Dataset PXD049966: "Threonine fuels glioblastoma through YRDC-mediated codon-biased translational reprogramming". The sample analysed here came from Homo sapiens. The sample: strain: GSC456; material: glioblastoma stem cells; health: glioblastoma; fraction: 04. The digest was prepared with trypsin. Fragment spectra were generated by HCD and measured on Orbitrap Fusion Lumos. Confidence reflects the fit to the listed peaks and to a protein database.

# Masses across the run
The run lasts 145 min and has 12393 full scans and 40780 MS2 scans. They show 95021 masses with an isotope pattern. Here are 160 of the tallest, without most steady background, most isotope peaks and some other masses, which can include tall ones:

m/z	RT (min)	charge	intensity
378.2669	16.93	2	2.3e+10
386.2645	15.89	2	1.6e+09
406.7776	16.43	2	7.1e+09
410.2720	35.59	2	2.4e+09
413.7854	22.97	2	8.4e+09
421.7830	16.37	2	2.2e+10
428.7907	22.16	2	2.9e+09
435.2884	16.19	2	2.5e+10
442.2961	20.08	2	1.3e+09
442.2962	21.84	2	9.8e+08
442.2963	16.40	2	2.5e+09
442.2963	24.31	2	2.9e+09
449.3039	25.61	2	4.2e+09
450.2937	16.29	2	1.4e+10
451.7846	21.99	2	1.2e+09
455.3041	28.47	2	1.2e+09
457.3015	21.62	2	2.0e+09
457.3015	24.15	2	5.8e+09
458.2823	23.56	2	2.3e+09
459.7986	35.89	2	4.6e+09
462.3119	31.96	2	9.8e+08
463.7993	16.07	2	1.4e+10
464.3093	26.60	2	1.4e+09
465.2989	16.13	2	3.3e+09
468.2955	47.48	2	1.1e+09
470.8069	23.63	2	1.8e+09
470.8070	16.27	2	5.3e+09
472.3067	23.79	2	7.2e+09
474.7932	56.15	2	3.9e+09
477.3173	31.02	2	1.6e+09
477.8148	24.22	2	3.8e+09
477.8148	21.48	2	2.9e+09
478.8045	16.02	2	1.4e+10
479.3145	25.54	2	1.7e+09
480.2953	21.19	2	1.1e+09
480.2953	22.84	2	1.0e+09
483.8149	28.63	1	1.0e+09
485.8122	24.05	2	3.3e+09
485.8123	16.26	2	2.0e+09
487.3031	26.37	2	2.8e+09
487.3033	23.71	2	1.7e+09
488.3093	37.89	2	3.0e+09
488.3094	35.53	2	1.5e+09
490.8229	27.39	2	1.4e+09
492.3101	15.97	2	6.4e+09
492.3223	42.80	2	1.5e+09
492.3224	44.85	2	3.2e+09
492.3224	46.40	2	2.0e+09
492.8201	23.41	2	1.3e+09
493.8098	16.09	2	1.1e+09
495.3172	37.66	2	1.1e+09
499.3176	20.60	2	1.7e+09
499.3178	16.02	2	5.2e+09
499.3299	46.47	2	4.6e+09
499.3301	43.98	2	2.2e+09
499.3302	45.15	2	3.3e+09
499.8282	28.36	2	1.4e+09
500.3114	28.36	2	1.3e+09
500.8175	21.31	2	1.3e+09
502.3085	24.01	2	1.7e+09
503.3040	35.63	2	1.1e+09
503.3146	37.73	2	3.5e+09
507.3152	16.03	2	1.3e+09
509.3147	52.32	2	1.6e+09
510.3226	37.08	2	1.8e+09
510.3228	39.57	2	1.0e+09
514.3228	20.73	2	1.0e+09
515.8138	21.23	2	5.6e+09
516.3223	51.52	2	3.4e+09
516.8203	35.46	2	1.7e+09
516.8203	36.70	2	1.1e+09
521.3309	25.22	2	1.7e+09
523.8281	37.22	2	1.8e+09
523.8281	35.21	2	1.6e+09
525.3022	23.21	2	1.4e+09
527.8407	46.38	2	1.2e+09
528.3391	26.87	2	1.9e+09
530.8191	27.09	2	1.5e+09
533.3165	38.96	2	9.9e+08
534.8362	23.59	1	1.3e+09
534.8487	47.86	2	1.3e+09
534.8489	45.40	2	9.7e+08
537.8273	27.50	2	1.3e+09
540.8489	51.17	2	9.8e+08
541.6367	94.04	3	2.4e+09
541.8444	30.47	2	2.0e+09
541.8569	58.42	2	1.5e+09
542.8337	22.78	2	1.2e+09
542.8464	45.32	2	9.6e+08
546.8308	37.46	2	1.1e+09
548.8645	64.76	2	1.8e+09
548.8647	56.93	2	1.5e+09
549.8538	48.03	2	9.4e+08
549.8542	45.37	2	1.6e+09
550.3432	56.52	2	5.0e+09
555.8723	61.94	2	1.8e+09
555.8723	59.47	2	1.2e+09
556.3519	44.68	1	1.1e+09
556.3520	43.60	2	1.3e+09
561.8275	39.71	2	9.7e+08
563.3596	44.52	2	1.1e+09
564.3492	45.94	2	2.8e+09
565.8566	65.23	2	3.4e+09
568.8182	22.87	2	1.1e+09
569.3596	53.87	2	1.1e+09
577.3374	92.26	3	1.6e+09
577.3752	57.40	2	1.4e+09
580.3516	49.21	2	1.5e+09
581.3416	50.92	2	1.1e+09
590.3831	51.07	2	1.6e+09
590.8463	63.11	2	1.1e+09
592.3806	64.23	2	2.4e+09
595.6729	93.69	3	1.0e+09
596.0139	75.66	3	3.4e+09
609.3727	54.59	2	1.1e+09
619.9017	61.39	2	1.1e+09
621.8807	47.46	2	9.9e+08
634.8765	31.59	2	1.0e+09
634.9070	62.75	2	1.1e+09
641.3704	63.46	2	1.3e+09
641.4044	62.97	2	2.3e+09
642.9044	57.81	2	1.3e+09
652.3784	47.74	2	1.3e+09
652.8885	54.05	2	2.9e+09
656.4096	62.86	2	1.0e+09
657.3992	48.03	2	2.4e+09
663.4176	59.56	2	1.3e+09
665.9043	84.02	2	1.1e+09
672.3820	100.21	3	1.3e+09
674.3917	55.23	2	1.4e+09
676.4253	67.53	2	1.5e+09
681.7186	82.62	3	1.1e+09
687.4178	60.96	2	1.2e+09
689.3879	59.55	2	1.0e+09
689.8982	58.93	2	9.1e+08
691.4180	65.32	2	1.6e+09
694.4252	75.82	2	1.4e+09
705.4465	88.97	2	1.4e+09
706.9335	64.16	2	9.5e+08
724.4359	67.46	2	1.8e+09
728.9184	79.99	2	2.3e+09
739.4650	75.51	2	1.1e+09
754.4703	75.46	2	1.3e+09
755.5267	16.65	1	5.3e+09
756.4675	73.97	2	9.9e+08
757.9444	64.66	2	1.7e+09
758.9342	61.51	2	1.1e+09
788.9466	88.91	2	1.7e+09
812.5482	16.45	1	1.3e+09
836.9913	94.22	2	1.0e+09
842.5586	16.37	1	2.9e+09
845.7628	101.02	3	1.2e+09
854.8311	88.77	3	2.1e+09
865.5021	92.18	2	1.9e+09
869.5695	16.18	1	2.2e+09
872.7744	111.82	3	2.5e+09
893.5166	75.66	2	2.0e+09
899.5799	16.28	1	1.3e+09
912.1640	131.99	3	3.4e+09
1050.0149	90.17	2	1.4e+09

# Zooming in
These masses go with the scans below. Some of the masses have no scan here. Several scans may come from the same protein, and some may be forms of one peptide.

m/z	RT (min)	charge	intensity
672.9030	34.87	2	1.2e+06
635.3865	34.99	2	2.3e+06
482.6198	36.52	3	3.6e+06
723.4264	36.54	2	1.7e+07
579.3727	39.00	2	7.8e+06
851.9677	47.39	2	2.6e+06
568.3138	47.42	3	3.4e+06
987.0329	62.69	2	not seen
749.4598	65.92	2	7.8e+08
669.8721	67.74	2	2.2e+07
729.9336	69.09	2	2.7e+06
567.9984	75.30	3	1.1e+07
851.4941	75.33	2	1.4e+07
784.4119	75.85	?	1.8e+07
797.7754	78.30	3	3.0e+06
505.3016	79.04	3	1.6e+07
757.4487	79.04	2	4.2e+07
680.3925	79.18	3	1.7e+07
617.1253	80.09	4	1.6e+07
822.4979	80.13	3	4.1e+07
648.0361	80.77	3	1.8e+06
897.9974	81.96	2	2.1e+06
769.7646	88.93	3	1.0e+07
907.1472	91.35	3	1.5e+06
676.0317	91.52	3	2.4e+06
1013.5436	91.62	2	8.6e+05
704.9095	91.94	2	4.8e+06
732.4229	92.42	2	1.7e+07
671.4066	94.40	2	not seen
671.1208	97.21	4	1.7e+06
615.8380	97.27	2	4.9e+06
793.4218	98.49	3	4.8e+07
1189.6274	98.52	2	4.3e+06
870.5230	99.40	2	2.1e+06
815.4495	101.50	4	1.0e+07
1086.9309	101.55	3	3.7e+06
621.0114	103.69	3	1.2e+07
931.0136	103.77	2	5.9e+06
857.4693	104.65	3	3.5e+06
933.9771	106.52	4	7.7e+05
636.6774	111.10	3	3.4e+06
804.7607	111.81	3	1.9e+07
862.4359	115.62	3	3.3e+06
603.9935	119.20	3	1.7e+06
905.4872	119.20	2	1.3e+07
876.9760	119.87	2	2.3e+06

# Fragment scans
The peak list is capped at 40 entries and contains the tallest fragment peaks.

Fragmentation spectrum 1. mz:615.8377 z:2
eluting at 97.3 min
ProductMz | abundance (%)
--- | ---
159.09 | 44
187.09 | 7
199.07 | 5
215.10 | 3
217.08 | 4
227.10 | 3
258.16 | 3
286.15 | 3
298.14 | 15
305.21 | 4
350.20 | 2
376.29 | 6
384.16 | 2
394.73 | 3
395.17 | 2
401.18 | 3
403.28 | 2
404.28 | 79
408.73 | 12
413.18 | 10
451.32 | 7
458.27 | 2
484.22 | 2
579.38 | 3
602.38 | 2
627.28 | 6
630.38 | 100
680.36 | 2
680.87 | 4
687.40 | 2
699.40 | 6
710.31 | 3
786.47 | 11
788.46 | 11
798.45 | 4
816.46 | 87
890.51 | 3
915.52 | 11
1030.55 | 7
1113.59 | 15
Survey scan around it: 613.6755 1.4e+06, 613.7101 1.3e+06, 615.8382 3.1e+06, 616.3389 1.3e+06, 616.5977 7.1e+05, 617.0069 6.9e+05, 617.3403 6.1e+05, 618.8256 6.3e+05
Ions assigned: -
Peptide call: unassigned

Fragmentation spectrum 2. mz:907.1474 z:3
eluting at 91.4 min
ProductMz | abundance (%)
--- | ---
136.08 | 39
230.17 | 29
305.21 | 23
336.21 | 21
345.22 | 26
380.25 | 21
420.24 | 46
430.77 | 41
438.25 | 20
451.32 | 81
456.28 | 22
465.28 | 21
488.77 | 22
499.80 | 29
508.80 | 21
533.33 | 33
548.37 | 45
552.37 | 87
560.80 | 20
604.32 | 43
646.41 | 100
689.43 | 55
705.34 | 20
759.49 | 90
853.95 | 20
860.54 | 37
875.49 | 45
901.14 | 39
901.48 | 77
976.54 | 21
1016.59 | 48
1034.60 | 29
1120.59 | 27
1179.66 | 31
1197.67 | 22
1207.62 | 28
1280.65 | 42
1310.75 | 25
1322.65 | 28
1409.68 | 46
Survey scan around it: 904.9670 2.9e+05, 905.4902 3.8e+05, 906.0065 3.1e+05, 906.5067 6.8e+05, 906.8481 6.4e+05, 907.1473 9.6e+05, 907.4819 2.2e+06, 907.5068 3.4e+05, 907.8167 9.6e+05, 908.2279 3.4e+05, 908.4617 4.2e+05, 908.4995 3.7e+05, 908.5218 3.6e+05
Ions assigned:
136.08	immonium Y
305.21	intact tag
336.21	y3-H2O^2
345.22	y3^2
420.24	b1
438.25	y5^2
451.32	y1
488.77	y6^2
533.33	b2
552.37	y2
560.80	y8^2
604.32	y9^2
646.41	b3
689.43	y3
705.34	y11^2
759.49	b4
860.54	b5
875.49	y5
901.14	precursor-H2O^3
901.48	precursor-NH3^3
976.54	y6
1016.59	b7-H2O
1034.60	b7
1120.59	y8
1179.66	b8-H2O
1197.67	b8
1207.62	y9
1310.75	b9
1322.65	y10
1409.68	y11
Peptide call: (tmtpro)-DLLLTSSYLSDSGSTGEHTK(tmtpro)
Conf.: very strong, 99%

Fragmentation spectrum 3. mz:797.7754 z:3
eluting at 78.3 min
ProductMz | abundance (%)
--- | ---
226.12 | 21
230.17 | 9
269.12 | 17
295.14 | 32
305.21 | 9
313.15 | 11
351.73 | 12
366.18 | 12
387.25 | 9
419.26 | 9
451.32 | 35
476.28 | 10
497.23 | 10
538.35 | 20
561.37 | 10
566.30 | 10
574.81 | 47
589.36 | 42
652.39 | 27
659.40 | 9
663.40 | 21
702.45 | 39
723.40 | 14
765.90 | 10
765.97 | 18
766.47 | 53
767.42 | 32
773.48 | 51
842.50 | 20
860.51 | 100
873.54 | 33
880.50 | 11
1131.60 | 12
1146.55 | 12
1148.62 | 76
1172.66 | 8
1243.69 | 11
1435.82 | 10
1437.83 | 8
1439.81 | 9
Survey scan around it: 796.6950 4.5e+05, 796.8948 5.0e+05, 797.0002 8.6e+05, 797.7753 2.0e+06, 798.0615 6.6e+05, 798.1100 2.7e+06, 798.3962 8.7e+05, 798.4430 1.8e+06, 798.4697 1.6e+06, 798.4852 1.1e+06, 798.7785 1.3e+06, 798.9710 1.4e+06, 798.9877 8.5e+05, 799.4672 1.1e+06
Ions assigned:
226.12	internal PQ
269.12	internal PGN
295.14	internal SPQ-H2O
305.21	intact tag
313.15	internal SPQ
419.26	b1
451.32	y1
476.28	b2
497.23	internal PGNLD
538.35	y2
561.37	a3
566.30	y8-NH3^2
574.81	y8^2
589.36	b3
652.39	y3
702.45	b4
767.42	y4
773.48	b5
842.50	b6-H2O
860.51	b6
880.50	y5
1131.60	y8-NH3
1148.62	y8
1172.66	b9
1243.69	b10
Peptide call: (tmtpro)-NGILASPQSAPGNLDNSK(tmtpro)
Conf.: very strong, 99%

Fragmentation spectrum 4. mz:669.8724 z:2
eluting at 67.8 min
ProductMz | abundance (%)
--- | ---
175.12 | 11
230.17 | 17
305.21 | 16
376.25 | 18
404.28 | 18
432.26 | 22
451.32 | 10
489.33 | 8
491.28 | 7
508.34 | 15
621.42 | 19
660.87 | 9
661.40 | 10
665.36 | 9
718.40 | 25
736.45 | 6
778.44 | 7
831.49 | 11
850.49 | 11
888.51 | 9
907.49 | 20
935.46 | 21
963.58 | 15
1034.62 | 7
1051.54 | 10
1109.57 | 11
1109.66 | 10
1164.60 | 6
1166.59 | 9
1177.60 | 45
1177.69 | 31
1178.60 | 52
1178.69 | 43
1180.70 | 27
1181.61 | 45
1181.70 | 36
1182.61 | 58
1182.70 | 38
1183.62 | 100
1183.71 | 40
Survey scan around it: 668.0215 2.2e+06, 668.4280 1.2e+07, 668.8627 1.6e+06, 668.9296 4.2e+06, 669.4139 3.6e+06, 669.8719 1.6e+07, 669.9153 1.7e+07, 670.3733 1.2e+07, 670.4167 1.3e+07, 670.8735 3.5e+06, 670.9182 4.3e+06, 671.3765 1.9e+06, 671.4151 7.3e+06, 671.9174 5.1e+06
Ions assigned:
175.12	y1
305.21	intact tag
404.28	b1
432.26	y4
660.87	precursor-H2O^2
665.36	b3
778.44	b4
907.49	b5
935.46	y8
1051.54	b7
Peptide call: (tmtpro)-VTC(cam)LESGLR
Conf.: strong, 90%

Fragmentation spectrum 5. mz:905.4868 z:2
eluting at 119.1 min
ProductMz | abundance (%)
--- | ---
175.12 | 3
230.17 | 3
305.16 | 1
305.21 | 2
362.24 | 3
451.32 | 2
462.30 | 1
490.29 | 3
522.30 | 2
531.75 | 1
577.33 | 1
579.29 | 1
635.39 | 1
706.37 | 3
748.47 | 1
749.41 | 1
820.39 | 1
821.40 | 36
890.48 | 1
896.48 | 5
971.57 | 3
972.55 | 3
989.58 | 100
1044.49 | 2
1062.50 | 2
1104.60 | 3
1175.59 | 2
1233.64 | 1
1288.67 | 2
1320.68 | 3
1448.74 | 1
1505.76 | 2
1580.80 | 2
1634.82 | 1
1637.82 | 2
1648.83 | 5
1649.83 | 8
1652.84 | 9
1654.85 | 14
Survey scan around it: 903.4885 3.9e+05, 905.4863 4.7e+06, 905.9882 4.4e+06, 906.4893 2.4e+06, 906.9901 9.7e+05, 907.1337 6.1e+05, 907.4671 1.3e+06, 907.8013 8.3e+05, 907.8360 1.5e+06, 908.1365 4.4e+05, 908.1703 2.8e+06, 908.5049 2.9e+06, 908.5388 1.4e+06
Ions assigned:
175.12	y1
305.16	y2-NH3
305.21	intact tag
362.24	b1
462.30	a2
490.29	b2
522.30	y4
577.33	b3
635.39	y5
706.37	b4
748.47	y6
821.40	b5
896.48	precursor-H2O^2
971.57	y9-H2O
972.55	y9-NH3
989.58	y9
1044.49	b8-H2O
1062.50	b8
1104.60	y10
1175.59	b9
1233.64	y11
1288.67	b10
1320.68	y12
1448.74	y13
Peptide call: (tmtpro)-GQSEDPGSLLSLFR
Conf.: very strong, 99%

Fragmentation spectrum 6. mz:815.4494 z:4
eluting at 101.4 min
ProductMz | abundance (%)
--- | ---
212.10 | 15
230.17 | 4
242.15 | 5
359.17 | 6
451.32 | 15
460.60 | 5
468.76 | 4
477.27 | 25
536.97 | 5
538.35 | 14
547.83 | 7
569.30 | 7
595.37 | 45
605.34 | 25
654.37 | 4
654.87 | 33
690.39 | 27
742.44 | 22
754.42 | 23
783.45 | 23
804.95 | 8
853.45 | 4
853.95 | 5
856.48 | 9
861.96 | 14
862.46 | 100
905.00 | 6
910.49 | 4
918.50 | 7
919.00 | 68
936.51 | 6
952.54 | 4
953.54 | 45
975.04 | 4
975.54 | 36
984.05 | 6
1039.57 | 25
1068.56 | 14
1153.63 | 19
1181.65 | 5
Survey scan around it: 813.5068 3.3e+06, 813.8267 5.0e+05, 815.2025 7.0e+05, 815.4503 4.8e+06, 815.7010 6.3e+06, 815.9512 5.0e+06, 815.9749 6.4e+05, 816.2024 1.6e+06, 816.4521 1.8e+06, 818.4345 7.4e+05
Ions assigned:
212.10	internal PN
242.15	internal LQ
359.17	internal PNF
451.32	y1
468.76	y6-NH3^2
477.27	y6^2
538.35	y2
547.83	b4^2
595.37	y3
605.34	b5^2
654.87	b6^2
690.39	b7^2
742.44	y4
754.42	b8^2
804.95	b9^2
853.45	b10-H2O^2
853.95	b10-NH3^2
856.48	y5
862.46	b10^2
910.49	b11-NH3^2
919.00	b11^2
936.51	y6-NH3
953.54	y6
975.54	b12^2
1039.57	b13^2
1068.56	y7
1153.63	b15^2
1181.65	y8
Peptide call: (tmtpro)-NQK(tmtpro)DDVAQTDLLQIDPNFGSK(tmtpro)
Conf.: very strong, 99%

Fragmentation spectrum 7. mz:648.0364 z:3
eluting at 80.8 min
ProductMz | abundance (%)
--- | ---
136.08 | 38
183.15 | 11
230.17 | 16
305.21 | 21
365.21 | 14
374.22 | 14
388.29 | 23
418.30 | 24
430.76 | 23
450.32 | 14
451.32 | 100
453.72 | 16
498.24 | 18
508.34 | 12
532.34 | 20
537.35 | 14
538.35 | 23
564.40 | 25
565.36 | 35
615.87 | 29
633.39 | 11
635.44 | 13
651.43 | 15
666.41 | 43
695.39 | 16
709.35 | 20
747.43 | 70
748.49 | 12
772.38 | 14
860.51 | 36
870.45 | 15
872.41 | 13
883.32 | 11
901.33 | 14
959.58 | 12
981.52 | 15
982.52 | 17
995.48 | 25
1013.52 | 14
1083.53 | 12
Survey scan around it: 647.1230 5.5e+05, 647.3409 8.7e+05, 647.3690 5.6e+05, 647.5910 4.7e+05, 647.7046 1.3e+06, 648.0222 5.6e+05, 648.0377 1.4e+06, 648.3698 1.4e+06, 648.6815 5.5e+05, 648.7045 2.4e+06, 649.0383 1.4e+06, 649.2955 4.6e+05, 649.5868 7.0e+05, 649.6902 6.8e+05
Ions assigned:
305.21	intact tag
451.32	y1
564.40	y2
635.44	y3
995.48	b7
Peptide call: (tmtpro)-QGN(deam)M(ox)TAALQAALK(tmtpro)
Conf.: weak, 40%
Close rivals: (tmtpro)-Q(deam)GNM(ox)TAALQAALK(tmtpro), very weak, 10%; something unlisted, weak, 50%

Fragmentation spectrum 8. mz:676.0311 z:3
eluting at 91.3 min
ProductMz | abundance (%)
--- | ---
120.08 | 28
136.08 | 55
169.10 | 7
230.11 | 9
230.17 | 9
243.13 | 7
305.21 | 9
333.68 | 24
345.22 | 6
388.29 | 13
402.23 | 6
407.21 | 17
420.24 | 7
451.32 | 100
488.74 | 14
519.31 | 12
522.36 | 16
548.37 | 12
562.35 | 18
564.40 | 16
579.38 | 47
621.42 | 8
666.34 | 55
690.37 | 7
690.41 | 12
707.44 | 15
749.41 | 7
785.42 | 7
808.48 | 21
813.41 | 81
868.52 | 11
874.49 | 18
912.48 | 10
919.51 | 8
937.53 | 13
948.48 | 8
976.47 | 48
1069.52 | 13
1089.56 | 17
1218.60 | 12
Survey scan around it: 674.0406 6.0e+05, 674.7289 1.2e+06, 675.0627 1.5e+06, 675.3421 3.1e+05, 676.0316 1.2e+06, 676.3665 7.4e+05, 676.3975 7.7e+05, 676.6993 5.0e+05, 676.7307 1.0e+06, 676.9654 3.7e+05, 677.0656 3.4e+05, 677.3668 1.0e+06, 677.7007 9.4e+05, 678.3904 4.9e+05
Ions assigned:
120.08	immonium F
136.08	immonium Y
230.11	internal TQ
243.13	internal LE
305.21	intact tag
420.24	b1
451.32	y1
519.31	b2
562.35	y2-NH3
579.38	y2
666.34	b3
690.41	y3-NH3
707.44	y3
749.41	b4-CH4SO
785.42	a4
808.48	y4
813.41	b4
912.48	b5-CH4SO
919.51	y5-H2O
937.53	y5
948.48	a5
976.47	b5
1089.56	b6
1218.60	b7
Peptide call: (tmtpro)-DVM(ox)FYLETQQK(tmtpro)
Conf.: very strong, 99%

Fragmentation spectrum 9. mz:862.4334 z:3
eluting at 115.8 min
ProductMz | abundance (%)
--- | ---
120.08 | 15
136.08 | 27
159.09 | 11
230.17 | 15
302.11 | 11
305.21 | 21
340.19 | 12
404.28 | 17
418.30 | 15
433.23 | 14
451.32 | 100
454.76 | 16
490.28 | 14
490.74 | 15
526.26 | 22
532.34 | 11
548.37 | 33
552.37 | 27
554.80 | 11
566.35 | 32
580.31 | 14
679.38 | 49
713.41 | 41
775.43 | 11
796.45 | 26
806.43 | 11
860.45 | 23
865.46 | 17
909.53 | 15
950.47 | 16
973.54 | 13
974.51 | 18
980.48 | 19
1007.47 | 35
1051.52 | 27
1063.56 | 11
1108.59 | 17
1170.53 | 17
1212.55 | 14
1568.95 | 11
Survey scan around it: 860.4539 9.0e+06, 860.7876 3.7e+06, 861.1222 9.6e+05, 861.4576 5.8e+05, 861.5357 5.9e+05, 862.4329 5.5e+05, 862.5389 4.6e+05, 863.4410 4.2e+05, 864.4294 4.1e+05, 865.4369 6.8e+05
Ions assigned:
159.09	immonium W
305.21	intact tag
404.28	b1
950.47	b7
974.51	y9
1063.56	b8
Peptide call: (tmtpro)-VASEDSGLSTC(cam)TVGLWIDAGSR
Conf.: weak, 60%
Close rivals: something unlisted, weak, 40%

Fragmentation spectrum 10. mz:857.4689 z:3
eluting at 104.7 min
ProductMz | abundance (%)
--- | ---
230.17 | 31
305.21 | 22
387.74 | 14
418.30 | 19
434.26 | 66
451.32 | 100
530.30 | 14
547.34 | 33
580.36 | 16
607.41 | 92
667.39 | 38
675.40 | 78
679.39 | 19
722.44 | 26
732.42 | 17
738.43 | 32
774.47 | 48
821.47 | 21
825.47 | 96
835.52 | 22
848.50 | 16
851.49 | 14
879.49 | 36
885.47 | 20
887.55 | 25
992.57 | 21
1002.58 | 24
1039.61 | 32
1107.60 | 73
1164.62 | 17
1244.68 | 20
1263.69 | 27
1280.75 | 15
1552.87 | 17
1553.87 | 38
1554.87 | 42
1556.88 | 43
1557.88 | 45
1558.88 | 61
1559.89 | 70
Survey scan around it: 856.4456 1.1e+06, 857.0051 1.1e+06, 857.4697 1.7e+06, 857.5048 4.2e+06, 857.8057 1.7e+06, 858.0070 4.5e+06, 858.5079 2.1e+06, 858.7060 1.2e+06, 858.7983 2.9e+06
Ions assigned:
305.21	intact tag
434.26	b1
451.32	y1
547.34	b2
580.36	y2
667.39	y3
675.40	b3
738.43	y4
774.47	b4
821.47	y5-CH4SO
885.47	y5
887.55	b5
1002.58	b6
1244.68	b9
Peptide call: (tmtpro)-ELQVLDGANIQSIM(ox)ASEK(tmtpro)
Conf.: very strong, 99%

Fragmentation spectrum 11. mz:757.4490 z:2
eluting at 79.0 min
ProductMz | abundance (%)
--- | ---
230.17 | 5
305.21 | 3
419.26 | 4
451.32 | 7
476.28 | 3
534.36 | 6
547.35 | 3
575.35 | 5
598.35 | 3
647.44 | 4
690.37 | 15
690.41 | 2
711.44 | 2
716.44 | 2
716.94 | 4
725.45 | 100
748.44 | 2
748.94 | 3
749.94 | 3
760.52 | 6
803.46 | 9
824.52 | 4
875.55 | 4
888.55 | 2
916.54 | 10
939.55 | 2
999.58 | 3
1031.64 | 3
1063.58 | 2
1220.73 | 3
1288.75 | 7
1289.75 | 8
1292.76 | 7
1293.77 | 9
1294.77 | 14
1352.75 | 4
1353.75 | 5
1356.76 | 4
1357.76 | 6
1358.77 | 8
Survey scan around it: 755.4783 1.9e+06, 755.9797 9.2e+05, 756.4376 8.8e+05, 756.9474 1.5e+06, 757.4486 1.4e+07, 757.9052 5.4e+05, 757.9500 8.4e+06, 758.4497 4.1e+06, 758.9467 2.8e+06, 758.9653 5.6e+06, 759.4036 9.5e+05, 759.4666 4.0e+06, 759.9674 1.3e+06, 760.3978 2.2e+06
Ions assigned:
305.21	intact tag
419.26	b1
451.32	y1
476.28	b2
534.36	y2-CH4SO
547.35	a3
575.35	b3
598.35	y2
647.44	y3-CH4SO
690.37	b4
711.44	y3
725.45	precursor-CH4SO^2
748.44	precursor-H2O^2
748.94	precursor-NH3^2
760.52	y4-CH4SO
803.46	b5
824.52	y4
875.55	y5-CH4SO
888.55	a6
916.54	b6
939.55	y5
999.58	b7-CH4SO
1031.64	y7-CH4SO
1063.58	b7
Peptide call: (tmtpro)-NGVDLLM(ox)K(tmtpro)
Conf.: very strong, 99%

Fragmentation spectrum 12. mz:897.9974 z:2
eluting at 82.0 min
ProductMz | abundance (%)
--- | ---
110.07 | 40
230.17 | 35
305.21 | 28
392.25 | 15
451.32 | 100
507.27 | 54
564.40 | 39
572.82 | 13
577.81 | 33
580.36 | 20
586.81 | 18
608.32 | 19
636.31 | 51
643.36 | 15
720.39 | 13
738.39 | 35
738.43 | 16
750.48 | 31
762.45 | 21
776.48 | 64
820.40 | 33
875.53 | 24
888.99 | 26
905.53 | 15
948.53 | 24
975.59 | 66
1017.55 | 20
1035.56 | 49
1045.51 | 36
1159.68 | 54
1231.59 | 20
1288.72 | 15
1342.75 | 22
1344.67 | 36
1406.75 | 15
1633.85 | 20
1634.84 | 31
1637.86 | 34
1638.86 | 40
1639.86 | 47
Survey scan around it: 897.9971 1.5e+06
Ions assigned:
305.21	intact tag
392.25	b1
451.32	y1
507.27	b2
564.40	y2
608.32	a3
636.31	b3
750.48	y3
820.40	b5
888.99	precursor-H2O^2
975.59	y5
1045.51	b7
1159.68	y7
1231.59	b8
1288.72	y8
1344.67	b9
Peptide call: (tmtpro)-SDEPSPQWLK(tmtpro)
Conf.: very strong, 99%

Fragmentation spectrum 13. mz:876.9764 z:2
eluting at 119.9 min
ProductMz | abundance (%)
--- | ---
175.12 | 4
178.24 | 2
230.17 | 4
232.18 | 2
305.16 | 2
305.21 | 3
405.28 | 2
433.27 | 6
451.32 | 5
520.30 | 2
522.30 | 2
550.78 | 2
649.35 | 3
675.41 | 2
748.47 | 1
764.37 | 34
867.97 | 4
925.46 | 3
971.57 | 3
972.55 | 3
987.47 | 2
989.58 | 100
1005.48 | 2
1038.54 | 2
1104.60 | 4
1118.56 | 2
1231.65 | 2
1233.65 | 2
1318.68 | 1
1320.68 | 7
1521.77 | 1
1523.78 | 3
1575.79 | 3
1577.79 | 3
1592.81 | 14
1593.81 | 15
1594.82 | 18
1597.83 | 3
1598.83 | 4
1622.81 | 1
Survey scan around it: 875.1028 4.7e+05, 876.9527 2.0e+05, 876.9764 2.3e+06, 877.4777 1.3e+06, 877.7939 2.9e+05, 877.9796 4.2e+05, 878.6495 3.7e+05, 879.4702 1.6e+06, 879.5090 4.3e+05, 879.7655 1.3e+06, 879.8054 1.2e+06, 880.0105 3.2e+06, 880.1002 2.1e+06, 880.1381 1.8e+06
Compared with scan 5, the neutral mass is about 57.02 Da lighter. Shared peaks include scan 5's y1, y4, y6, y9, y10, y11 and y12. Shifted by that mass: scan 5's b2 to 433.27 (b1 here), b3 to 520.30 (b2 here), b4 to 649.35 (b3 here), b5 to 764.37 (b4 here), b8 to 1005.48 (b7 here).
Ions assigned:
175.12	y1
305.16	y2-NH3
305.21	intact tag
405.28	a1
433.27	b1
520.30	b2
522.30	y4
649.35	b3
748.47	y6
764.37	b4
867.97	precursor-H2O^2
971.57	y9-H2O
972.55	y9-NH3
987.47	b7-H2O
989.58	y9
1005.48	b7
1104.60	y10
1118.56	b8
1231.65	b9
1233.65	y11
1318.68	b10
1320.68	y12
Peptide call: (tmtpro)-QSEDPGSLLSLFR
Conf.: very strong, 99%

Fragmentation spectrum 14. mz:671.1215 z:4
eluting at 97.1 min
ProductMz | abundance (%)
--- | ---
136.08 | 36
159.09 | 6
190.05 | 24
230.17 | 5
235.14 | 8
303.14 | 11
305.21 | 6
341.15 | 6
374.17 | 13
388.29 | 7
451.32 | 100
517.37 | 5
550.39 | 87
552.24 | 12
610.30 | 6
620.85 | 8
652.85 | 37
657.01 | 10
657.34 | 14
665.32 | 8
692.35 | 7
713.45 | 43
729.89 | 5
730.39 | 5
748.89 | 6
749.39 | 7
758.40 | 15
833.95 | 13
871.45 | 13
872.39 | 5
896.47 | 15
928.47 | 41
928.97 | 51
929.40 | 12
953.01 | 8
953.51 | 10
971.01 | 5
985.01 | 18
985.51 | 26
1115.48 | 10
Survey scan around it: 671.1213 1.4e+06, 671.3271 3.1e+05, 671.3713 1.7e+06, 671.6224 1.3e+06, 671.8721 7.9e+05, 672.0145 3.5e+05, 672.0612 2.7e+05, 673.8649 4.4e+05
Ions assigned:
136.08	immonium Y
190.05	b1
303.14	b2
305.21	intact tag
341.15	internal PEN
374.17	b3
451.32	y1
550.39	y2
552.24	internal PGGPEN
610.30	b5
652.85	b8^2
657.01	b15^3
657.34	b15^3 isotope
713.45	y3
729.89	b10^2
730.39	b10^2 isotope
749.39	b11-H2O^2
758.40	b11^2
871.45	b13^2
872.39	b7
928.47	b14^2
928.97	b14^2 isotope
985.01	b15^2
985.51	b15^2 isotope
Peptide call: (ac)-M(ox)LAVHFDK(tmtpro)PGGPENLYVK(tmtpro)
Conf.: very strong, 99%

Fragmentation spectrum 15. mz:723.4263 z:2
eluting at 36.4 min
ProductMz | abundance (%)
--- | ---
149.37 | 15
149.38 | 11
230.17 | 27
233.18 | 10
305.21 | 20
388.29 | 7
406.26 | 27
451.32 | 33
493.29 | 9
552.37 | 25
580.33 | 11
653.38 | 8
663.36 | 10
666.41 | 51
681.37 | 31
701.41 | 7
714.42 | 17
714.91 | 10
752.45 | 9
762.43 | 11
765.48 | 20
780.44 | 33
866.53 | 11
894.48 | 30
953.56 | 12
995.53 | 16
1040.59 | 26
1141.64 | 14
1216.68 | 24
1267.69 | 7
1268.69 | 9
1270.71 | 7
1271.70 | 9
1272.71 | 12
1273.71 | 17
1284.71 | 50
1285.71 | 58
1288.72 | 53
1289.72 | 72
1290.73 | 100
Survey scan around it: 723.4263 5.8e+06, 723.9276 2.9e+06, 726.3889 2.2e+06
Ions assigned:
305.21	intact tag
406.26	b1
451.32	y1
493.29	b2
552.37	y2
580.33	b3
653.38	a4
663.36	b4-H2O
666.41	y3
681.37	b4
714.42	precursor-H2O^2
714.91	precursor-NH3^2
752.45	a5
762.43	b5-H2O
765.48	y4
780.44	b5
866.53	y5
894.48	b6
953.56	y6
995.53	b7
1040.59	y7
Peptide call: (tmtpro)-TSSTVNTK(tmtpro)
Conf.: very strong, 99%

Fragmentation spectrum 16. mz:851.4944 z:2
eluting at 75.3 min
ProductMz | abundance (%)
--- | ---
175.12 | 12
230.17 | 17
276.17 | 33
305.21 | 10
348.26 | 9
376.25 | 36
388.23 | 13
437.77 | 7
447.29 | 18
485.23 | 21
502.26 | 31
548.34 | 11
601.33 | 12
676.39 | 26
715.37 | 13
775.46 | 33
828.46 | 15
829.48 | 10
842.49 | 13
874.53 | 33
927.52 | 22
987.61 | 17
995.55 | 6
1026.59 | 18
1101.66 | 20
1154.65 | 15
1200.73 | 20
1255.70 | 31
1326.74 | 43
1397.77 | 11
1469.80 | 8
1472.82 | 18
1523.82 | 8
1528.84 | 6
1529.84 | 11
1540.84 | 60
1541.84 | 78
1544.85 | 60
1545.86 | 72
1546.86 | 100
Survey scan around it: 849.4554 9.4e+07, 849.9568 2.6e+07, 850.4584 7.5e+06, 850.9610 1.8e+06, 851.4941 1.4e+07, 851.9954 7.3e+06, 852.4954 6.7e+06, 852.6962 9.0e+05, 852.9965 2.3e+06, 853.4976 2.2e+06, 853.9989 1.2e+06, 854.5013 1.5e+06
Ions assigned:
175.12	y1
276.17	y2
305.21	intact tag
348.26	a1
376.25	b1
447.29	b2
485.23	y4-NH3
502.26	y4
548.34	b3
601.33	y5
676.39	b4
715.37	y6
775.46	b5
828.46	y7
842.49	precursor-H2O^2
874.53	b6
927.52	y8
987.61	b7
1026.59	y9
1101.66	b8
1154.65	y10
1200.73	b9
1255.70	y11
1326.74	y12
Peptide call: (tmtpro)-AATQVVLNVPETR
Conf.: very strong, 99%

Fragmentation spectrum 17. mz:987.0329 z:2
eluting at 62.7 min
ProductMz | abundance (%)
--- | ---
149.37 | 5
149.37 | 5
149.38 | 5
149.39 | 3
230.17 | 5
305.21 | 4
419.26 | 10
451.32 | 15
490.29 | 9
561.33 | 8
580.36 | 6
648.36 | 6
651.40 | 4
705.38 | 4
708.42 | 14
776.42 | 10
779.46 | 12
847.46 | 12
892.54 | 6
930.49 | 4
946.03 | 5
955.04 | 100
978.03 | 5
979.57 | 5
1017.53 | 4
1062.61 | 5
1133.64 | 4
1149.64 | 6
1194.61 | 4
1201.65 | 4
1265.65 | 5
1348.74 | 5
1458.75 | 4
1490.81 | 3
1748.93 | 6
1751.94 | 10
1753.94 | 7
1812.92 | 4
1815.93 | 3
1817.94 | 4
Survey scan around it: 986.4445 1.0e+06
Ions assigned:
305.21	intact tag
419.26	b1
451.32	y1
490.29	b2
561.33	b3
580.36	y2
648.36	b4
651.40	y3
705.38	b5
708.42	y4
776.42	b6
779.46	y5
847.46	b7
892.54	y6
930.49	b8-CH4SO
955.04	precursor-CH4SO^2
978.03	precursor-H2O^2
979.57	y7
1017.53	b9-CH4SO
1062.61	y8-CH4SO
1133.64	y9-CH4SO
1194.61	b10
1201.65	b11-CH4SO
1265.65	b11
1348.74	y12-CH4SO
1458.75	b14-CH4SO
1490.81	y14-CH4SO
Peptide call: (tmtpro)-NAASGAAM(ox)SLAGAEK(tmtpro)
Conf.: very strong, 99%

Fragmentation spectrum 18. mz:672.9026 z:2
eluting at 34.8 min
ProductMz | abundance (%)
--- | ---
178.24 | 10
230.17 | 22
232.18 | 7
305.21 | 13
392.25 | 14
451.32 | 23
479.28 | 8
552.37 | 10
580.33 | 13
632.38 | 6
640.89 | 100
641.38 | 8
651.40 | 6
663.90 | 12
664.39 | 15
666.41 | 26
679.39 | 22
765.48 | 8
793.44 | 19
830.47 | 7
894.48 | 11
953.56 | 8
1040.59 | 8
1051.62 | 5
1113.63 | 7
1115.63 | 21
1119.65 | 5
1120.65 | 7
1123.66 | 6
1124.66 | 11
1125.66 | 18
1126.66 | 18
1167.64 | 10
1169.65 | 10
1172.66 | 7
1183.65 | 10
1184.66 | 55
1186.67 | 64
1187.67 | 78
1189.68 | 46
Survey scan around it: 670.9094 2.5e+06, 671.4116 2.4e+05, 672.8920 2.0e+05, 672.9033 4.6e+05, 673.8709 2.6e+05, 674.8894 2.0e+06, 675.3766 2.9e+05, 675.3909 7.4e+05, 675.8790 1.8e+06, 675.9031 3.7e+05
Against scan 15, the neutral mass is about 101.05 Da lighter. Shared peaks include that scan's y1, y2, y3, y4 and y6. Moved by the same mass: that scan's b2 to 392.25 (b1 here), b3 to 479.28 (b2 here), b4 to 580.33 (b3 here), b5 to 679.39 (b4 here), b6 to 793.44 (b5 here).
Ions assigned:
305.21	intact tag
392.25	b1
451.32	y1
479.28	b2
552.37	y2
580.33	b3
651.40	a4
663.90	precursor-H2O^2
664.39	precursor-NH3^2
666.41	y3
679.39	b4
765.48	y4
793.44	b5
894.48	b6
953.56	y6
Peptide call: (tmtpro)-SSTVNTK(tmtpro)
Conf.: very strong, 99%

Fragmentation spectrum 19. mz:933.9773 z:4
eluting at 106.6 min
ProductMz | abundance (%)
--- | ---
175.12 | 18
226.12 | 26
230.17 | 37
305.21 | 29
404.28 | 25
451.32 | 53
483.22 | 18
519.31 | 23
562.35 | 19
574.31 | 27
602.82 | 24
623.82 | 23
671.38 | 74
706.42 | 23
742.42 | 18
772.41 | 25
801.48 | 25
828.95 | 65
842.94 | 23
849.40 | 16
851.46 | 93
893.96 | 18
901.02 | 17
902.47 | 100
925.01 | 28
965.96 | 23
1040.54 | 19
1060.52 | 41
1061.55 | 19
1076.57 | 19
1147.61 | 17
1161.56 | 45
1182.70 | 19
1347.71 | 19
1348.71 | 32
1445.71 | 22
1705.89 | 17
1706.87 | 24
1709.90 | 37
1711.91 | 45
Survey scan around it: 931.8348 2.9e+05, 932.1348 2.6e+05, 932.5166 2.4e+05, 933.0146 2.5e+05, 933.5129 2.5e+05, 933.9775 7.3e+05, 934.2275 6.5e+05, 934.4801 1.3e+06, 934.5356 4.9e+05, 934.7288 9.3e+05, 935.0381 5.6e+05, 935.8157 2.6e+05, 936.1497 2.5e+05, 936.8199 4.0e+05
Ions assigned:
175.12	y1
305.21	intact tag
404.28	b1
483.22	internal PQAGE
671.38	y6
742.42	y7
851.46	b5
965.96	y20^2
1060.52	y10
1076.57	b7
1147.61	b8
1161.56	y11
1445.71	y15
Peptide call: (tmtpro)-VLSSC(cam)PQAGEATLLAPSTEAGGGLTC(cam)ASAPQGTLR
Conf.: strong, 90%

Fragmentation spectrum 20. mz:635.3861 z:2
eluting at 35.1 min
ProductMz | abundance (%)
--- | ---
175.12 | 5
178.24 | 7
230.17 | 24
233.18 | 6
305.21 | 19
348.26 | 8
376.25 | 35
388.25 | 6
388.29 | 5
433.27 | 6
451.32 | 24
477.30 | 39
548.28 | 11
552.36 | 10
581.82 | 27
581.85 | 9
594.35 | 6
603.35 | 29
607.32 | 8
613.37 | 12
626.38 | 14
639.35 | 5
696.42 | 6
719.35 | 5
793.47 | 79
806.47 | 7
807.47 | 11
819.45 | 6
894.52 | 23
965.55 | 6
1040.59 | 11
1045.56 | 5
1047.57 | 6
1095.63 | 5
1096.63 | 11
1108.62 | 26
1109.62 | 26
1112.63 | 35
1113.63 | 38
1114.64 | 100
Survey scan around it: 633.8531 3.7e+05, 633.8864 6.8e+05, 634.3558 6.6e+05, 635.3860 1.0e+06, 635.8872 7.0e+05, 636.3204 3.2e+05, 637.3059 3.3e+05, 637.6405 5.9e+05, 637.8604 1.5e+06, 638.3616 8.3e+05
Ions assigned:
305.21	intact tag
348.26	a1
376.25	b1
451.32	y1
477.30	b2
552.36	y2
626.38	precursor-H2O^2
696.42	y4
793.47	y5
819.45	b6
894.52	y6
Peptide call: (tmtpro)-ATPGSTK(tmtpro)
Conf.: strong, 95%

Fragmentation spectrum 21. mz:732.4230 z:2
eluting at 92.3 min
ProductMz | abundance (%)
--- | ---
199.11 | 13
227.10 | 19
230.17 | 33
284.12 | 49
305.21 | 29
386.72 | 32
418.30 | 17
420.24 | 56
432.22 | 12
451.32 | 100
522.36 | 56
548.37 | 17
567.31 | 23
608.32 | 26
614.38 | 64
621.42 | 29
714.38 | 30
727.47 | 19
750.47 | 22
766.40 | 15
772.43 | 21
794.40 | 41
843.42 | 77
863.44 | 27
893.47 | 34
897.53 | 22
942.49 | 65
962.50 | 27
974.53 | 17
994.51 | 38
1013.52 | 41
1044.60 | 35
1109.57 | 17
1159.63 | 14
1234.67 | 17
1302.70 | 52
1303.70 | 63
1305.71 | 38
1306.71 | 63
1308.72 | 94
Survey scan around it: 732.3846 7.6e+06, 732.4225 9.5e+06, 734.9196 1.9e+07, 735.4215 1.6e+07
Ions assigned:
305.21	intact tag
420.24	b1
451.32	y1
522.36	y2
567.31	b2
621.42	y3
714.38	b3
750.47	y4
843.42	b4
897.53	y5
942.49	b5
1013.52	b6
1044.60	y6
Peptide call: (tmtpro)-DFFEVAK(tmtpro)
Conf.: very strong, 99%

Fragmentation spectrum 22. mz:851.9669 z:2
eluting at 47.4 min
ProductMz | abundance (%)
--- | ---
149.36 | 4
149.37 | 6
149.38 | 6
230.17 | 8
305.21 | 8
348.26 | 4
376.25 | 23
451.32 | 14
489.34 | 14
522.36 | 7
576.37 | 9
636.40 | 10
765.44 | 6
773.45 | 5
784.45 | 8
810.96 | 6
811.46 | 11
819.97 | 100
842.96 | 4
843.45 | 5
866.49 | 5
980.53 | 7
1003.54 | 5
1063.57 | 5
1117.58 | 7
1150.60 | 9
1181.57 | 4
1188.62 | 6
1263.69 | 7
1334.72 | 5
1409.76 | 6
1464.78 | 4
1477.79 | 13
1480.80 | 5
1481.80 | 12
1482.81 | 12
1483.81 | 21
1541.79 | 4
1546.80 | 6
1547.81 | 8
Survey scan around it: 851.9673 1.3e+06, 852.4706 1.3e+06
Ions assigned:
305.21	intact tag
348.26	a1
376.25	b1
451.32	y1
489.34	b2
522.36	y2
576.37	b3
636.40	y3
765.44	y4
773.45	b5-CH4SO
819.97	precursor-CH4SO^2
842.96	precursor-H2O^2
843.45	precursor-NH3^2
866.49	y5
980.53	y6
1003.54	b7-CH4SO
1063.57	y7-CH4SO
1117.58	b8-CH4SO
1150.60	y8-CH4SO
1181.57	b8
1188.62	b9-CH4SO
1263.69	y9-CH4SO
Peptide call: (tmtpro)-ALSM(ox)NTENAK(tmtpro)
Conf.: very strong, 99%

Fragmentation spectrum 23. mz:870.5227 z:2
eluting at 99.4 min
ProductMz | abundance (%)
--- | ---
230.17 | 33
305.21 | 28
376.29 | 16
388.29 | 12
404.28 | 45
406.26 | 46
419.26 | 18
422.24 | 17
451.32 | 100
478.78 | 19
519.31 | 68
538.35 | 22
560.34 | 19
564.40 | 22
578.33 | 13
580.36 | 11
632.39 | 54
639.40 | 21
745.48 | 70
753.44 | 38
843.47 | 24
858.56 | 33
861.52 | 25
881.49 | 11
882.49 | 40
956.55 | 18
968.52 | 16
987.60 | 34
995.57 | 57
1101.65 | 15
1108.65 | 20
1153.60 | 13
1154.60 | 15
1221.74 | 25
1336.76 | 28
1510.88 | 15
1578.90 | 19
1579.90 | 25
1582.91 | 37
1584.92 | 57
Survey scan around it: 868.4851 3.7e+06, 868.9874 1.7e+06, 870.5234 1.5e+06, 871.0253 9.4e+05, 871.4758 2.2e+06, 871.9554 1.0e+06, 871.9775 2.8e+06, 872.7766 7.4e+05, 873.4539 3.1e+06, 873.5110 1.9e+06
Ions assigned:
305.21	intact tag
376.29	a1
404.28	b1
451.32	y1
519.31	b2
538.35	y2
632.39	b3
639.40	y3
745.48	b4
753.44	y4
858.56	b5
861.52	precursor-H2O^2
882.49	y5
987.60	b6
995.57	y6
1101.65	b7
1108.65	y7
1221.74	y8
1336.76	y9
Peptide call: (tmtpro)-VDLILENTSK(tmtpro)
Conf.: very strong, 99%
Looks chimeric with: (tmtpro)-TPGPWLQAEAVGQSSDDIK(tmtpro)/3 at m/z 869.80, with b3 560.34, y2 564.40, b5 843.47, y5 881.49, b6 956.55, y6 968.52, y8 1153.60

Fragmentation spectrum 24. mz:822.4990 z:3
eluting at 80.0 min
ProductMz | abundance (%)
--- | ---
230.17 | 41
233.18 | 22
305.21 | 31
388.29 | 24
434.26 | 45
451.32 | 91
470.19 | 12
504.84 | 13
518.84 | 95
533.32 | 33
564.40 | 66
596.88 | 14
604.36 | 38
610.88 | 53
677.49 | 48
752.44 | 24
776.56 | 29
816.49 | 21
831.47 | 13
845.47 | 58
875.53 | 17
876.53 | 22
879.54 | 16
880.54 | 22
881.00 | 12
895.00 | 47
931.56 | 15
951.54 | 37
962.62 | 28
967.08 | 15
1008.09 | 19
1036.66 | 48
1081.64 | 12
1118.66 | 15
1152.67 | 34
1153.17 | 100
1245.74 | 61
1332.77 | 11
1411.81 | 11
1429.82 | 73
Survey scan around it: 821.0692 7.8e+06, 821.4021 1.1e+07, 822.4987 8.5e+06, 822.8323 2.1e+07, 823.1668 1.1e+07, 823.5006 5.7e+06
Ions assigned:
305.21	intact tag
434.26	b1
451.32	y1
470.19	internal PGEGE
518.84	b4^2
533.32	b2
564.40	y2
604.36	b3
610.88	b6^2
677.49	y3
752.44	b9^2
776.56	y4
816.49	precursor-H2O^3
845.47	b11^2
895.00	b12^2
931.56	y12^2
951.54	b13^2
962.62	y6
967.08	y13^2
1008.09	b14^2
1036.66	b4
1245.74	y9
1332.77	y10
1411.81	y11-H2O
1429.82	y11
Peptide call: (tmtpro)-EVAK(tmtpro)PSPGEGEVLLK(tmtpro)
Conf.: very strong, 99%

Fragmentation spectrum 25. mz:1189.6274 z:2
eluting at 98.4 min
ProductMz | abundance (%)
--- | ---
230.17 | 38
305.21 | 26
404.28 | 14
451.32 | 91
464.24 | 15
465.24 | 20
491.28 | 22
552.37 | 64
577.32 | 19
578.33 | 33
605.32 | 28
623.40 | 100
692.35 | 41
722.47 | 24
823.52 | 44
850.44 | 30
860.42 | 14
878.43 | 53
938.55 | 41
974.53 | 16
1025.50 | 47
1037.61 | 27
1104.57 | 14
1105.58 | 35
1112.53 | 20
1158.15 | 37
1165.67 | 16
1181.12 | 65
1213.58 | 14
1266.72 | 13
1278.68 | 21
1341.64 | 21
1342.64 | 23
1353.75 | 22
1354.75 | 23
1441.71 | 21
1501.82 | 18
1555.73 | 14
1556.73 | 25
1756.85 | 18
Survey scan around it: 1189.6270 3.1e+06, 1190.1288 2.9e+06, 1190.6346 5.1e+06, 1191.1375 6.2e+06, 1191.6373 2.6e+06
Ions assigned:
305.21	intact tag
451.32	y1
491.28	b2
552.37	y2
577.32	a3
605.32	b3
623.40	y3
692.35	b4
722.47	y4
823.52	y5
850.44	a5
860.42	b5-H2O
878.43	b5
938.55	y6
1025.50	b6
1037.61	y7
1112.53	b7
1165.67	y8
1181.12	precursor-NH3^2
1213.58	b8
1266.72	y9
1341.64	b9
1342.64	b9 isotope
1353.75	y10
1354.75	y10 isotope
1555.73	b11
1556.73	b11 isotope
Peptide call: (tmtpro)-GENSWFSTQVDTVATK(tmtpro)
Conf.: very strong, 99%

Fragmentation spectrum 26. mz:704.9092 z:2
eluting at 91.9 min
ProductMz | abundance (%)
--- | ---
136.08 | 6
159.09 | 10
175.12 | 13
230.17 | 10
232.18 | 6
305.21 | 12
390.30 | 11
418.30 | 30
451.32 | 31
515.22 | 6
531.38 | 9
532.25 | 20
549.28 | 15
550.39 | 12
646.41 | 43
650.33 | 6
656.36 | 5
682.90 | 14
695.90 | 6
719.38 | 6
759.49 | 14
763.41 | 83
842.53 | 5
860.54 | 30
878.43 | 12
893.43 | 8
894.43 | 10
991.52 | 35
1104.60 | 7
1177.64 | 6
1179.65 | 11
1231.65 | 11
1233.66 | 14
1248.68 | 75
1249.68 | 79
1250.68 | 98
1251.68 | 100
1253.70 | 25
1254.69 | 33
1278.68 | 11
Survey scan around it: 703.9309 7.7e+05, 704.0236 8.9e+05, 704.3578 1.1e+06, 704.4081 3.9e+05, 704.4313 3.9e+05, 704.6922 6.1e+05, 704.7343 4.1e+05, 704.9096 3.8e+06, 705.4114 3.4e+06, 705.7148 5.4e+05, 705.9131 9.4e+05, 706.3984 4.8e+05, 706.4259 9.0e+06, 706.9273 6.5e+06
Ions assigned:
136.08	immonium Y
175.12	y1
305.21	intact tag
390.30	a1
418.30	b1
531.38	b2
532.25	y4-NH3
549.28	y4
646.41	b3
650.33	y5
695.90	precursor-H2O^2
759.49	b4
763.41	y6
842.53	b5-H2O
860.54	b5
878.43	y7
991.52	y8
Peptide call: (tmtpro)-ILDLTPNYR
Conf.: very strong, 99%

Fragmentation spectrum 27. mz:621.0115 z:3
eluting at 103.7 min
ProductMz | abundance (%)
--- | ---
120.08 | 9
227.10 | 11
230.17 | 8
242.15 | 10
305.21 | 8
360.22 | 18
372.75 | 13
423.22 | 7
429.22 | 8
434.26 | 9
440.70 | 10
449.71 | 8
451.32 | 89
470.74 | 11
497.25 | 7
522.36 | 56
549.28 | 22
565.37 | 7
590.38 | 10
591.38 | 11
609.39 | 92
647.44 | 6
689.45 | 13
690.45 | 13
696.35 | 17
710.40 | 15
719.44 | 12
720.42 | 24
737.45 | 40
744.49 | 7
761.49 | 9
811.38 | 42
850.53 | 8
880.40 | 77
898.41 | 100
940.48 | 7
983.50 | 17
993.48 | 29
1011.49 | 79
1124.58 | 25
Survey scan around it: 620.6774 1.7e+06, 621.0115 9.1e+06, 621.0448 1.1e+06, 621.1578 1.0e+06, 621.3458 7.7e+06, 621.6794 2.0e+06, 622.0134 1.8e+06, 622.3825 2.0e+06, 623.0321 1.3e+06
Ions assigned:
120.08	immonium F
242.15	internal LQ
305.21	intact tag
360.22	y4-H2O^2
434.26	b1
451.32	y1
522.36	y2
549.28	b2
591.38	y3-H2O
609.39	y3
696.35	b3
719.44	y4-H2O
720.42	y4-NH3
737.45	y4
811.38	b4
850.53	y5
880.40	b5-H2O
898.41	b5
983.50	a6
993.48	b6-H2O
1011.49	b6
1124.58	b7
Peptide call: (tmtpro)-EDFDSLLQSAK(tmtpro)
Conf.: very strong, 99%

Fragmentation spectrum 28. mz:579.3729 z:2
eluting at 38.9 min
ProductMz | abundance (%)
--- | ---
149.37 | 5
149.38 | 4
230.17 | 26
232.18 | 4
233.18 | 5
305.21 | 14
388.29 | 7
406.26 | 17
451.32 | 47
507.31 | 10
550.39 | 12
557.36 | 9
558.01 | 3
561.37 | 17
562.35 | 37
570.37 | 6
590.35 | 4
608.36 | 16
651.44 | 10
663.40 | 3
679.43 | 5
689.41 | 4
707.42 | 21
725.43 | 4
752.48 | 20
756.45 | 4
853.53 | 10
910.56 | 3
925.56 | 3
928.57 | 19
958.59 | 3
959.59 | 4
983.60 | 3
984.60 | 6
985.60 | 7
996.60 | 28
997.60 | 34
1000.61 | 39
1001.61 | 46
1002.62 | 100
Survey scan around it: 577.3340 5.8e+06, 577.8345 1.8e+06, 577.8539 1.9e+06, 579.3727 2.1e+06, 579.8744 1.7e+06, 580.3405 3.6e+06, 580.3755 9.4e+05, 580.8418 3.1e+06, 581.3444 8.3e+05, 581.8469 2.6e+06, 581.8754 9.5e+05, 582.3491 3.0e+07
Ions assigned: -
Peptide call: unassigned

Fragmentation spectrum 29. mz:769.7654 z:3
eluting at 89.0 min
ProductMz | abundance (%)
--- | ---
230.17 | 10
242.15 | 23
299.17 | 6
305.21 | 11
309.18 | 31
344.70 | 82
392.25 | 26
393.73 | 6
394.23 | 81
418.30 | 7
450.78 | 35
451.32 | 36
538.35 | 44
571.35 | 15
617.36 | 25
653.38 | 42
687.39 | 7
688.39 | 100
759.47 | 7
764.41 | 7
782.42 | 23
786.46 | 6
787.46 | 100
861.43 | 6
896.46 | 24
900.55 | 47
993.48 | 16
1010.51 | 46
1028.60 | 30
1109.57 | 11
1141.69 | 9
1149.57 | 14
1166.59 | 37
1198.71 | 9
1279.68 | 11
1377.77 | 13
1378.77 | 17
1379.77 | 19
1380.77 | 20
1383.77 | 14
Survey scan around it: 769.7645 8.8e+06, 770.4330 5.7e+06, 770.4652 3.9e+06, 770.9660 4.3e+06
Ions assigned:
242.15	internal LQ
299.17	internal QAV
305.21	intact tag
392.25	b1
451.32	y1
538.35	y2
617.36	b3
653.38	y3
688.39	b4
759.47	a5
764.41	y4-H2O
782.42	y4
787.46	b5
896.46	y5
900.55	b6
993.48	y6-NH3
1010.51	y6
1028.60	b7
1109.57	y7
1141.69	b8
1149.57	y8-NH3
1166.59	y8
1198.71	b9
1279.68	y9
Peptide call: (tmtpro)-SPQAVLQLGVNNEDSK(tmtpro)
Conf.: very strong, 99%

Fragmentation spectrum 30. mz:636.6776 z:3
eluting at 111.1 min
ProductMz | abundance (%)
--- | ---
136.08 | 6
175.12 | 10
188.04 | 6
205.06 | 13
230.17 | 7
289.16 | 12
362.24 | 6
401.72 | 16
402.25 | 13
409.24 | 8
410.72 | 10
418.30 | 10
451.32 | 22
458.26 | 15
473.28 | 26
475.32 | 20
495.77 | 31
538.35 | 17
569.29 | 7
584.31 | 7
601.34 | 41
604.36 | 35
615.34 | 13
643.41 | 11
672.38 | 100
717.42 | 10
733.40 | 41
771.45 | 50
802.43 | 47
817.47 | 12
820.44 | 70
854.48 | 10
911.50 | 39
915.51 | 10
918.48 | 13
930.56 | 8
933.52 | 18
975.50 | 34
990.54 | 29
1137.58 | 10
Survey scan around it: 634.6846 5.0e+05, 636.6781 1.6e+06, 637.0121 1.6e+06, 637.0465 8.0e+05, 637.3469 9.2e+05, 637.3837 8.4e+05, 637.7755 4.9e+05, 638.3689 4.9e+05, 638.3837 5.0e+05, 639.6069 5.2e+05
Ions assigned:
175.12	y1
205.06	internal GM(ox)
289.16	y2
362.24	b1
402.25	y3
473.28	y4
475.32	b2
584.31	y5-NH3
601.34	y5
604.36	b3
615.34	precursor-CH4SO^3
672.38	y6
733.40	b4
771.45	y7
802.43	b5-H2O
820.44	b5
854.48	y8-CH4SO
911.50	y9-CH4SO
915.51	b6-H2O
918.48	y8
933.52	b6
975.50	y9
990.54	b7
1137.58	b8
Peptide call: (tmtpro)-GLEESLGM(ox)VAQALNR
Conf.: very strong, 99%

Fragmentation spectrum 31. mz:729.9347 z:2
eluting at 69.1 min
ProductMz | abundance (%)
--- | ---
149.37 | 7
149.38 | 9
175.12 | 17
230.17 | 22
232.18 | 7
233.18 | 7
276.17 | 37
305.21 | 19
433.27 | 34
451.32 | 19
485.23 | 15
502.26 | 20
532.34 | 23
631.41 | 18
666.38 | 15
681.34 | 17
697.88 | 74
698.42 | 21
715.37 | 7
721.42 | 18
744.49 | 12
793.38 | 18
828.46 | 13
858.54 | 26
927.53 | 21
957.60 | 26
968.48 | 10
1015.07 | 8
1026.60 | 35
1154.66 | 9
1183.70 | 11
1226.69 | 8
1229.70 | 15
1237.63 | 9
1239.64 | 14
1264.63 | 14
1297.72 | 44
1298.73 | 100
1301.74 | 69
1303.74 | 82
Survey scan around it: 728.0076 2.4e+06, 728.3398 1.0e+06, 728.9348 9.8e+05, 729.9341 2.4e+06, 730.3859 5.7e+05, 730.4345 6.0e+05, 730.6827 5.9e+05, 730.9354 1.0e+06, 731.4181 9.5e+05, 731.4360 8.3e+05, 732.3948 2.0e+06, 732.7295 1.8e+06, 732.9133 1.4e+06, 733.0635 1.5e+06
Against scan 16, the neutral mass is about 243.12 Da lighter. Shared peaks include scan 16's y1, y2, y4, y6, y7, y8 and y9. Shifted by that mass: that scan's b4 to 433.27 (b1 here), b5 to 532.34 (b2 here), b6 to 631.41 (b3 here), b7 to 744.49 (b4 here), b8 to 858.54 (b5 here).
Ions assigned:
175.12	y1
276.17	y2
305.21	intact tag
433.27	b1
485.23	y4-NH3
502.26	y4
532.34	b2
631.41	b3
715.37	y6
721.42	precursor-NH3^2
744.49	b4
828.46	y7
858.54	b5
927.53	y8
957.60	b6
1026.60	y9
1183.70	b8
Peptide call: (tmtpro)-QVVLNVPETR
Conf.: very strong, 99%

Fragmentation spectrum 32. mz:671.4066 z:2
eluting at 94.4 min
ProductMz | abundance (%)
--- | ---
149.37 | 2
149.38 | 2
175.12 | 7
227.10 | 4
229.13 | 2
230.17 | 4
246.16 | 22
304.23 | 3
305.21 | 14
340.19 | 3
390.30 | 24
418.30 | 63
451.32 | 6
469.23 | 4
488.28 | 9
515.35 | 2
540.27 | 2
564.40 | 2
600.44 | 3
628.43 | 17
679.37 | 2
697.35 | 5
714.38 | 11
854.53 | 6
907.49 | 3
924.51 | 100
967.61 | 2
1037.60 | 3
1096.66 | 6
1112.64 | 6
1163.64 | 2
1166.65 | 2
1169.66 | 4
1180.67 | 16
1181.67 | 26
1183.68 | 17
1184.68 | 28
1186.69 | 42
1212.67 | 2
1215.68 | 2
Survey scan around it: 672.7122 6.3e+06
Ions assigned:
175.12	y1
227.10	internal PE
229.13	y2-NH3
246.16	y2
305.21	intact tag
340.19	internal IPE
390.30	a1
418.30	b1
469.23	internal PELE
488.28	y4
515.35	b2
540.27	internal PELEA
600.44	a3
628.43	b3
679.37	internal PIPELE
697.35	y6-NH3
714.38	y6
854.53	b5
907.49	y8-NH3
924.51	y8
967.61	b6
1096.66	b7
Peptide call: (tmtpro)-IPIPELEAR
Conf.: very strong, 99%

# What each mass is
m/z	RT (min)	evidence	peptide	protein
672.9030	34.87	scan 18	(tmtpro)-SSTVNTK(tmtpro)	SLC4A7 (or a close relative)
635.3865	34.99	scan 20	(tmtpro)-ATPGSTK(tmtpro)	POLR1G
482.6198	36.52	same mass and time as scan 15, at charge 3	(tmtpro)-TSSTVNTK(tmtpro)	SLC4A7 (or a close relative)
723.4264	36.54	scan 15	(tmtpro)-TSSTVNTK(tmtpro)	SLC4A7 (or a close relative)
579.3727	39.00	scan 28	unknown	-
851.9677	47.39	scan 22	(tmtpro)-ALSM(ox)NTENAK(tmtpro)	SLC4A7 (or a close relative)
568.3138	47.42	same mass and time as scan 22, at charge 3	(tmtpro)-ALSM(ox)NTENAK(tmtpro)	SLC4A7 (or a close relative)
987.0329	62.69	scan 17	(tmtpro)-NAASGAAM(ox)SLAGAEK(tmtpro)	SLC3A2
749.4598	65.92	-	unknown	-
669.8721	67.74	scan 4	(tmtpro)-VTC(cam)LESGLR	PMPCB
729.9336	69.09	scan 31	(tmtpro)-QVVLNVPETR	PMPCB
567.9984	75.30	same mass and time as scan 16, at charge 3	(tmtpro)-AATQVVLNVPETR	PMPCB
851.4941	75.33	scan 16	(tmtpro)-AATQVVLNVPETR	PMPCB
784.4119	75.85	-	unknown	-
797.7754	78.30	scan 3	(tmtpro)-NGILASPQSAPGNLDNSK(tmtpro)	SLC4A7 (or a close relative)
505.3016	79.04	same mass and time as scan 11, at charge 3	(tmtpro)-NGVDLLM(ox)K(tmtpro)	ARPC5 (or a close relative)
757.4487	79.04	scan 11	(tmtpro)-NGVDLLM(ox)K(tmtpro)	ARPC5 (or a close relative)
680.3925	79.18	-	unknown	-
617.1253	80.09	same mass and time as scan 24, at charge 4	(tmtpro)-EVAK(tmtpro)PSPGEGEVLLK(tmtpro)	TP53I3
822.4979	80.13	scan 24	(tmtpro)-EVAK(tmtpro)PSPGEGEVLLK(tmtpro)	TP53I3
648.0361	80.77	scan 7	(tmtpro)-QGN(deam)M(ox)TAALQAALK(tmtpro) (only a guess)	ARPC5, if the peptide is right
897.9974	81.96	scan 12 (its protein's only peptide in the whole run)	(tmtpro)-SDEPSPQWLK(tmtpro)	KIAA1671 (rests on one peptide)
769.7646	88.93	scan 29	(tmtpro)-SPQAVLQLGVNNEDSK(tmtpro)	COMMD10
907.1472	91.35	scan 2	(tmtpro)-DLLLTSSYLSDSGSTGEHTK(tmtpro)	SLC3A2
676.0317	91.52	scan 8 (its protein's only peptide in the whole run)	(tmtpro)-DVM(ox)FYLETQQK(tmtpro)	BRAP (rests on one peptide)
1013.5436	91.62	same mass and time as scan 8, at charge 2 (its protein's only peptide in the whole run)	(tmtpro)-DVM(ox)FYLETQQK(tmtpro)	BRAP (rests on one peptide)
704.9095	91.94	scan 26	(tmtpro)-ILDLTPNYR	SLC3A2
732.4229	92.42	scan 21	(tmtpro)-DFFEVAK(tmtpro)	EXOC1
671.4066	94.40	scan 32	(tmtpro)-IPIPELEAR	PMPCB
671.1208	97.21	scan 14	(ac)-M(ox)LAVHFDK(tmtpro)PGGPENLYVK(tmtpro)	TP53I3
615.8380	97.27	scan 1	unknown	-
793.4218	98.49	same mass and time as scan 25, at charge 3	(tmtpro)-GENSWFSTQVDTVATK(tmtpro)	SLC3A2
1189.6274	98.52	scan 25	(tmtpro)-GENSWFSTQVDTVATK(tmtpro)	SLC3A2
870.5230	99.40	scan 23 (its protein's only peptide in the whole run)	(tmtpro)-VDLILENTSK(tmtpro)	NOP53 (rests on one peptide)
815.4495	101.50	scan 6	(tmtpro)-NQK(tmtpro)DDVAQTDLLQIDPNFGSK(tmtpro)	SLC3A2
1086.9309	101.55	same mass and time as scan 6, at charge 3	(tmtpro)-NQK(tmtpro)DDVAQTDLLQIDPNFGSK(tmtpro)	SLC3A2
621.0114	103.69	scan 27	(tmtpro)-EDFDSLLQSAK(tmtpro)	SLC3A2
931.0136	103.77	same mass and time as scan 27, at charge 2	(tmtpro)-EDFDSLLQSAK(tmtpro)	SLC3A2
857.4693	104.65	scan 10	(tmtpro)-ELQVLDGANIQSIM(ox)ASEK(tmtpro)	EXOC1
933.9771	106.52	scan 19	(tmtpro)-VLSSC(cam)PQAGEATLLAPSTEAGGGLTC(cam)ASAPQGTLR	POLR1G
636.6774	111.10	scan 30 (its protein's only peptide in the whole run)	(tmtpro)-GLEESLGM(ox)VAQALNR	OVCA2 (rests on one peptide)
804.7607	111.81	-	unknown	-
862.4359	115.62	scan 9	(tmtpro)-VASEDSGLSTC(cam)TVGLWIDAGSR (uncertain)	PMPCB, if the peptide is right
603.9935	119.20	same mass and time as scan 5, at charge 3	(tmtpro)-GQSEDPGSLLSLFR	SLC3A2
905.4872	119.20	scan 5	(tmtpro)-GQSEDPGSLLSLFR	SLC3A2
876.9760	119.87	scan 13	(tmtpro)-QSEDPGSLLSLFR	SLC3A2

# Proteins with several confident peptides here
- Scans 2, 5, 6, 13, 17, 25, 26 and 27: 8 peptides of Amino acid transporter heavy chain SLC3A2 (SLC3A2, P08195). These scans cover residues 126-140, 267-298, 305-329, 397-416 and 511-524 of its 630 residues.
- Scans 3, 15, 18 and 22: 4 peptides of Isoform 6 of Sodium bicarbonate cotransporter 3 (SLC4A7, Q9Y6M7-6). These scans cover residues 29-36, 255-272 and 1089-1098 of its 1131 residues. Each could also come from a close relative.
- Scans 4, 16, 31 and 32: 4 peptides of Mitochondrial-processing peptidase subunit beta (PMPCB, O75439). These scans cover residues 47-68 and 433-441 of its 489 residues. Scan 9 may belong here too.
- Scans 10 and 21: 2 peptides of Exocyst complex component 1 (EXOC1, Q9NV70). These scans cover residues 195-212 and 424-430 of its 894 residues.
- Scans 14 and 24: 2 peptides of Quinone oxidoreductase PIG3 (TP53I3, Q53FA7). These scans cover residues 1-33 of its 332 residues.
- Scans 19 and 20: 2 peptides of DNA-directed RNA polymerase I subunit RPA34 (POLR1G, O15446). These scans cover residues 82-116 and 455-461 of its 510 residues.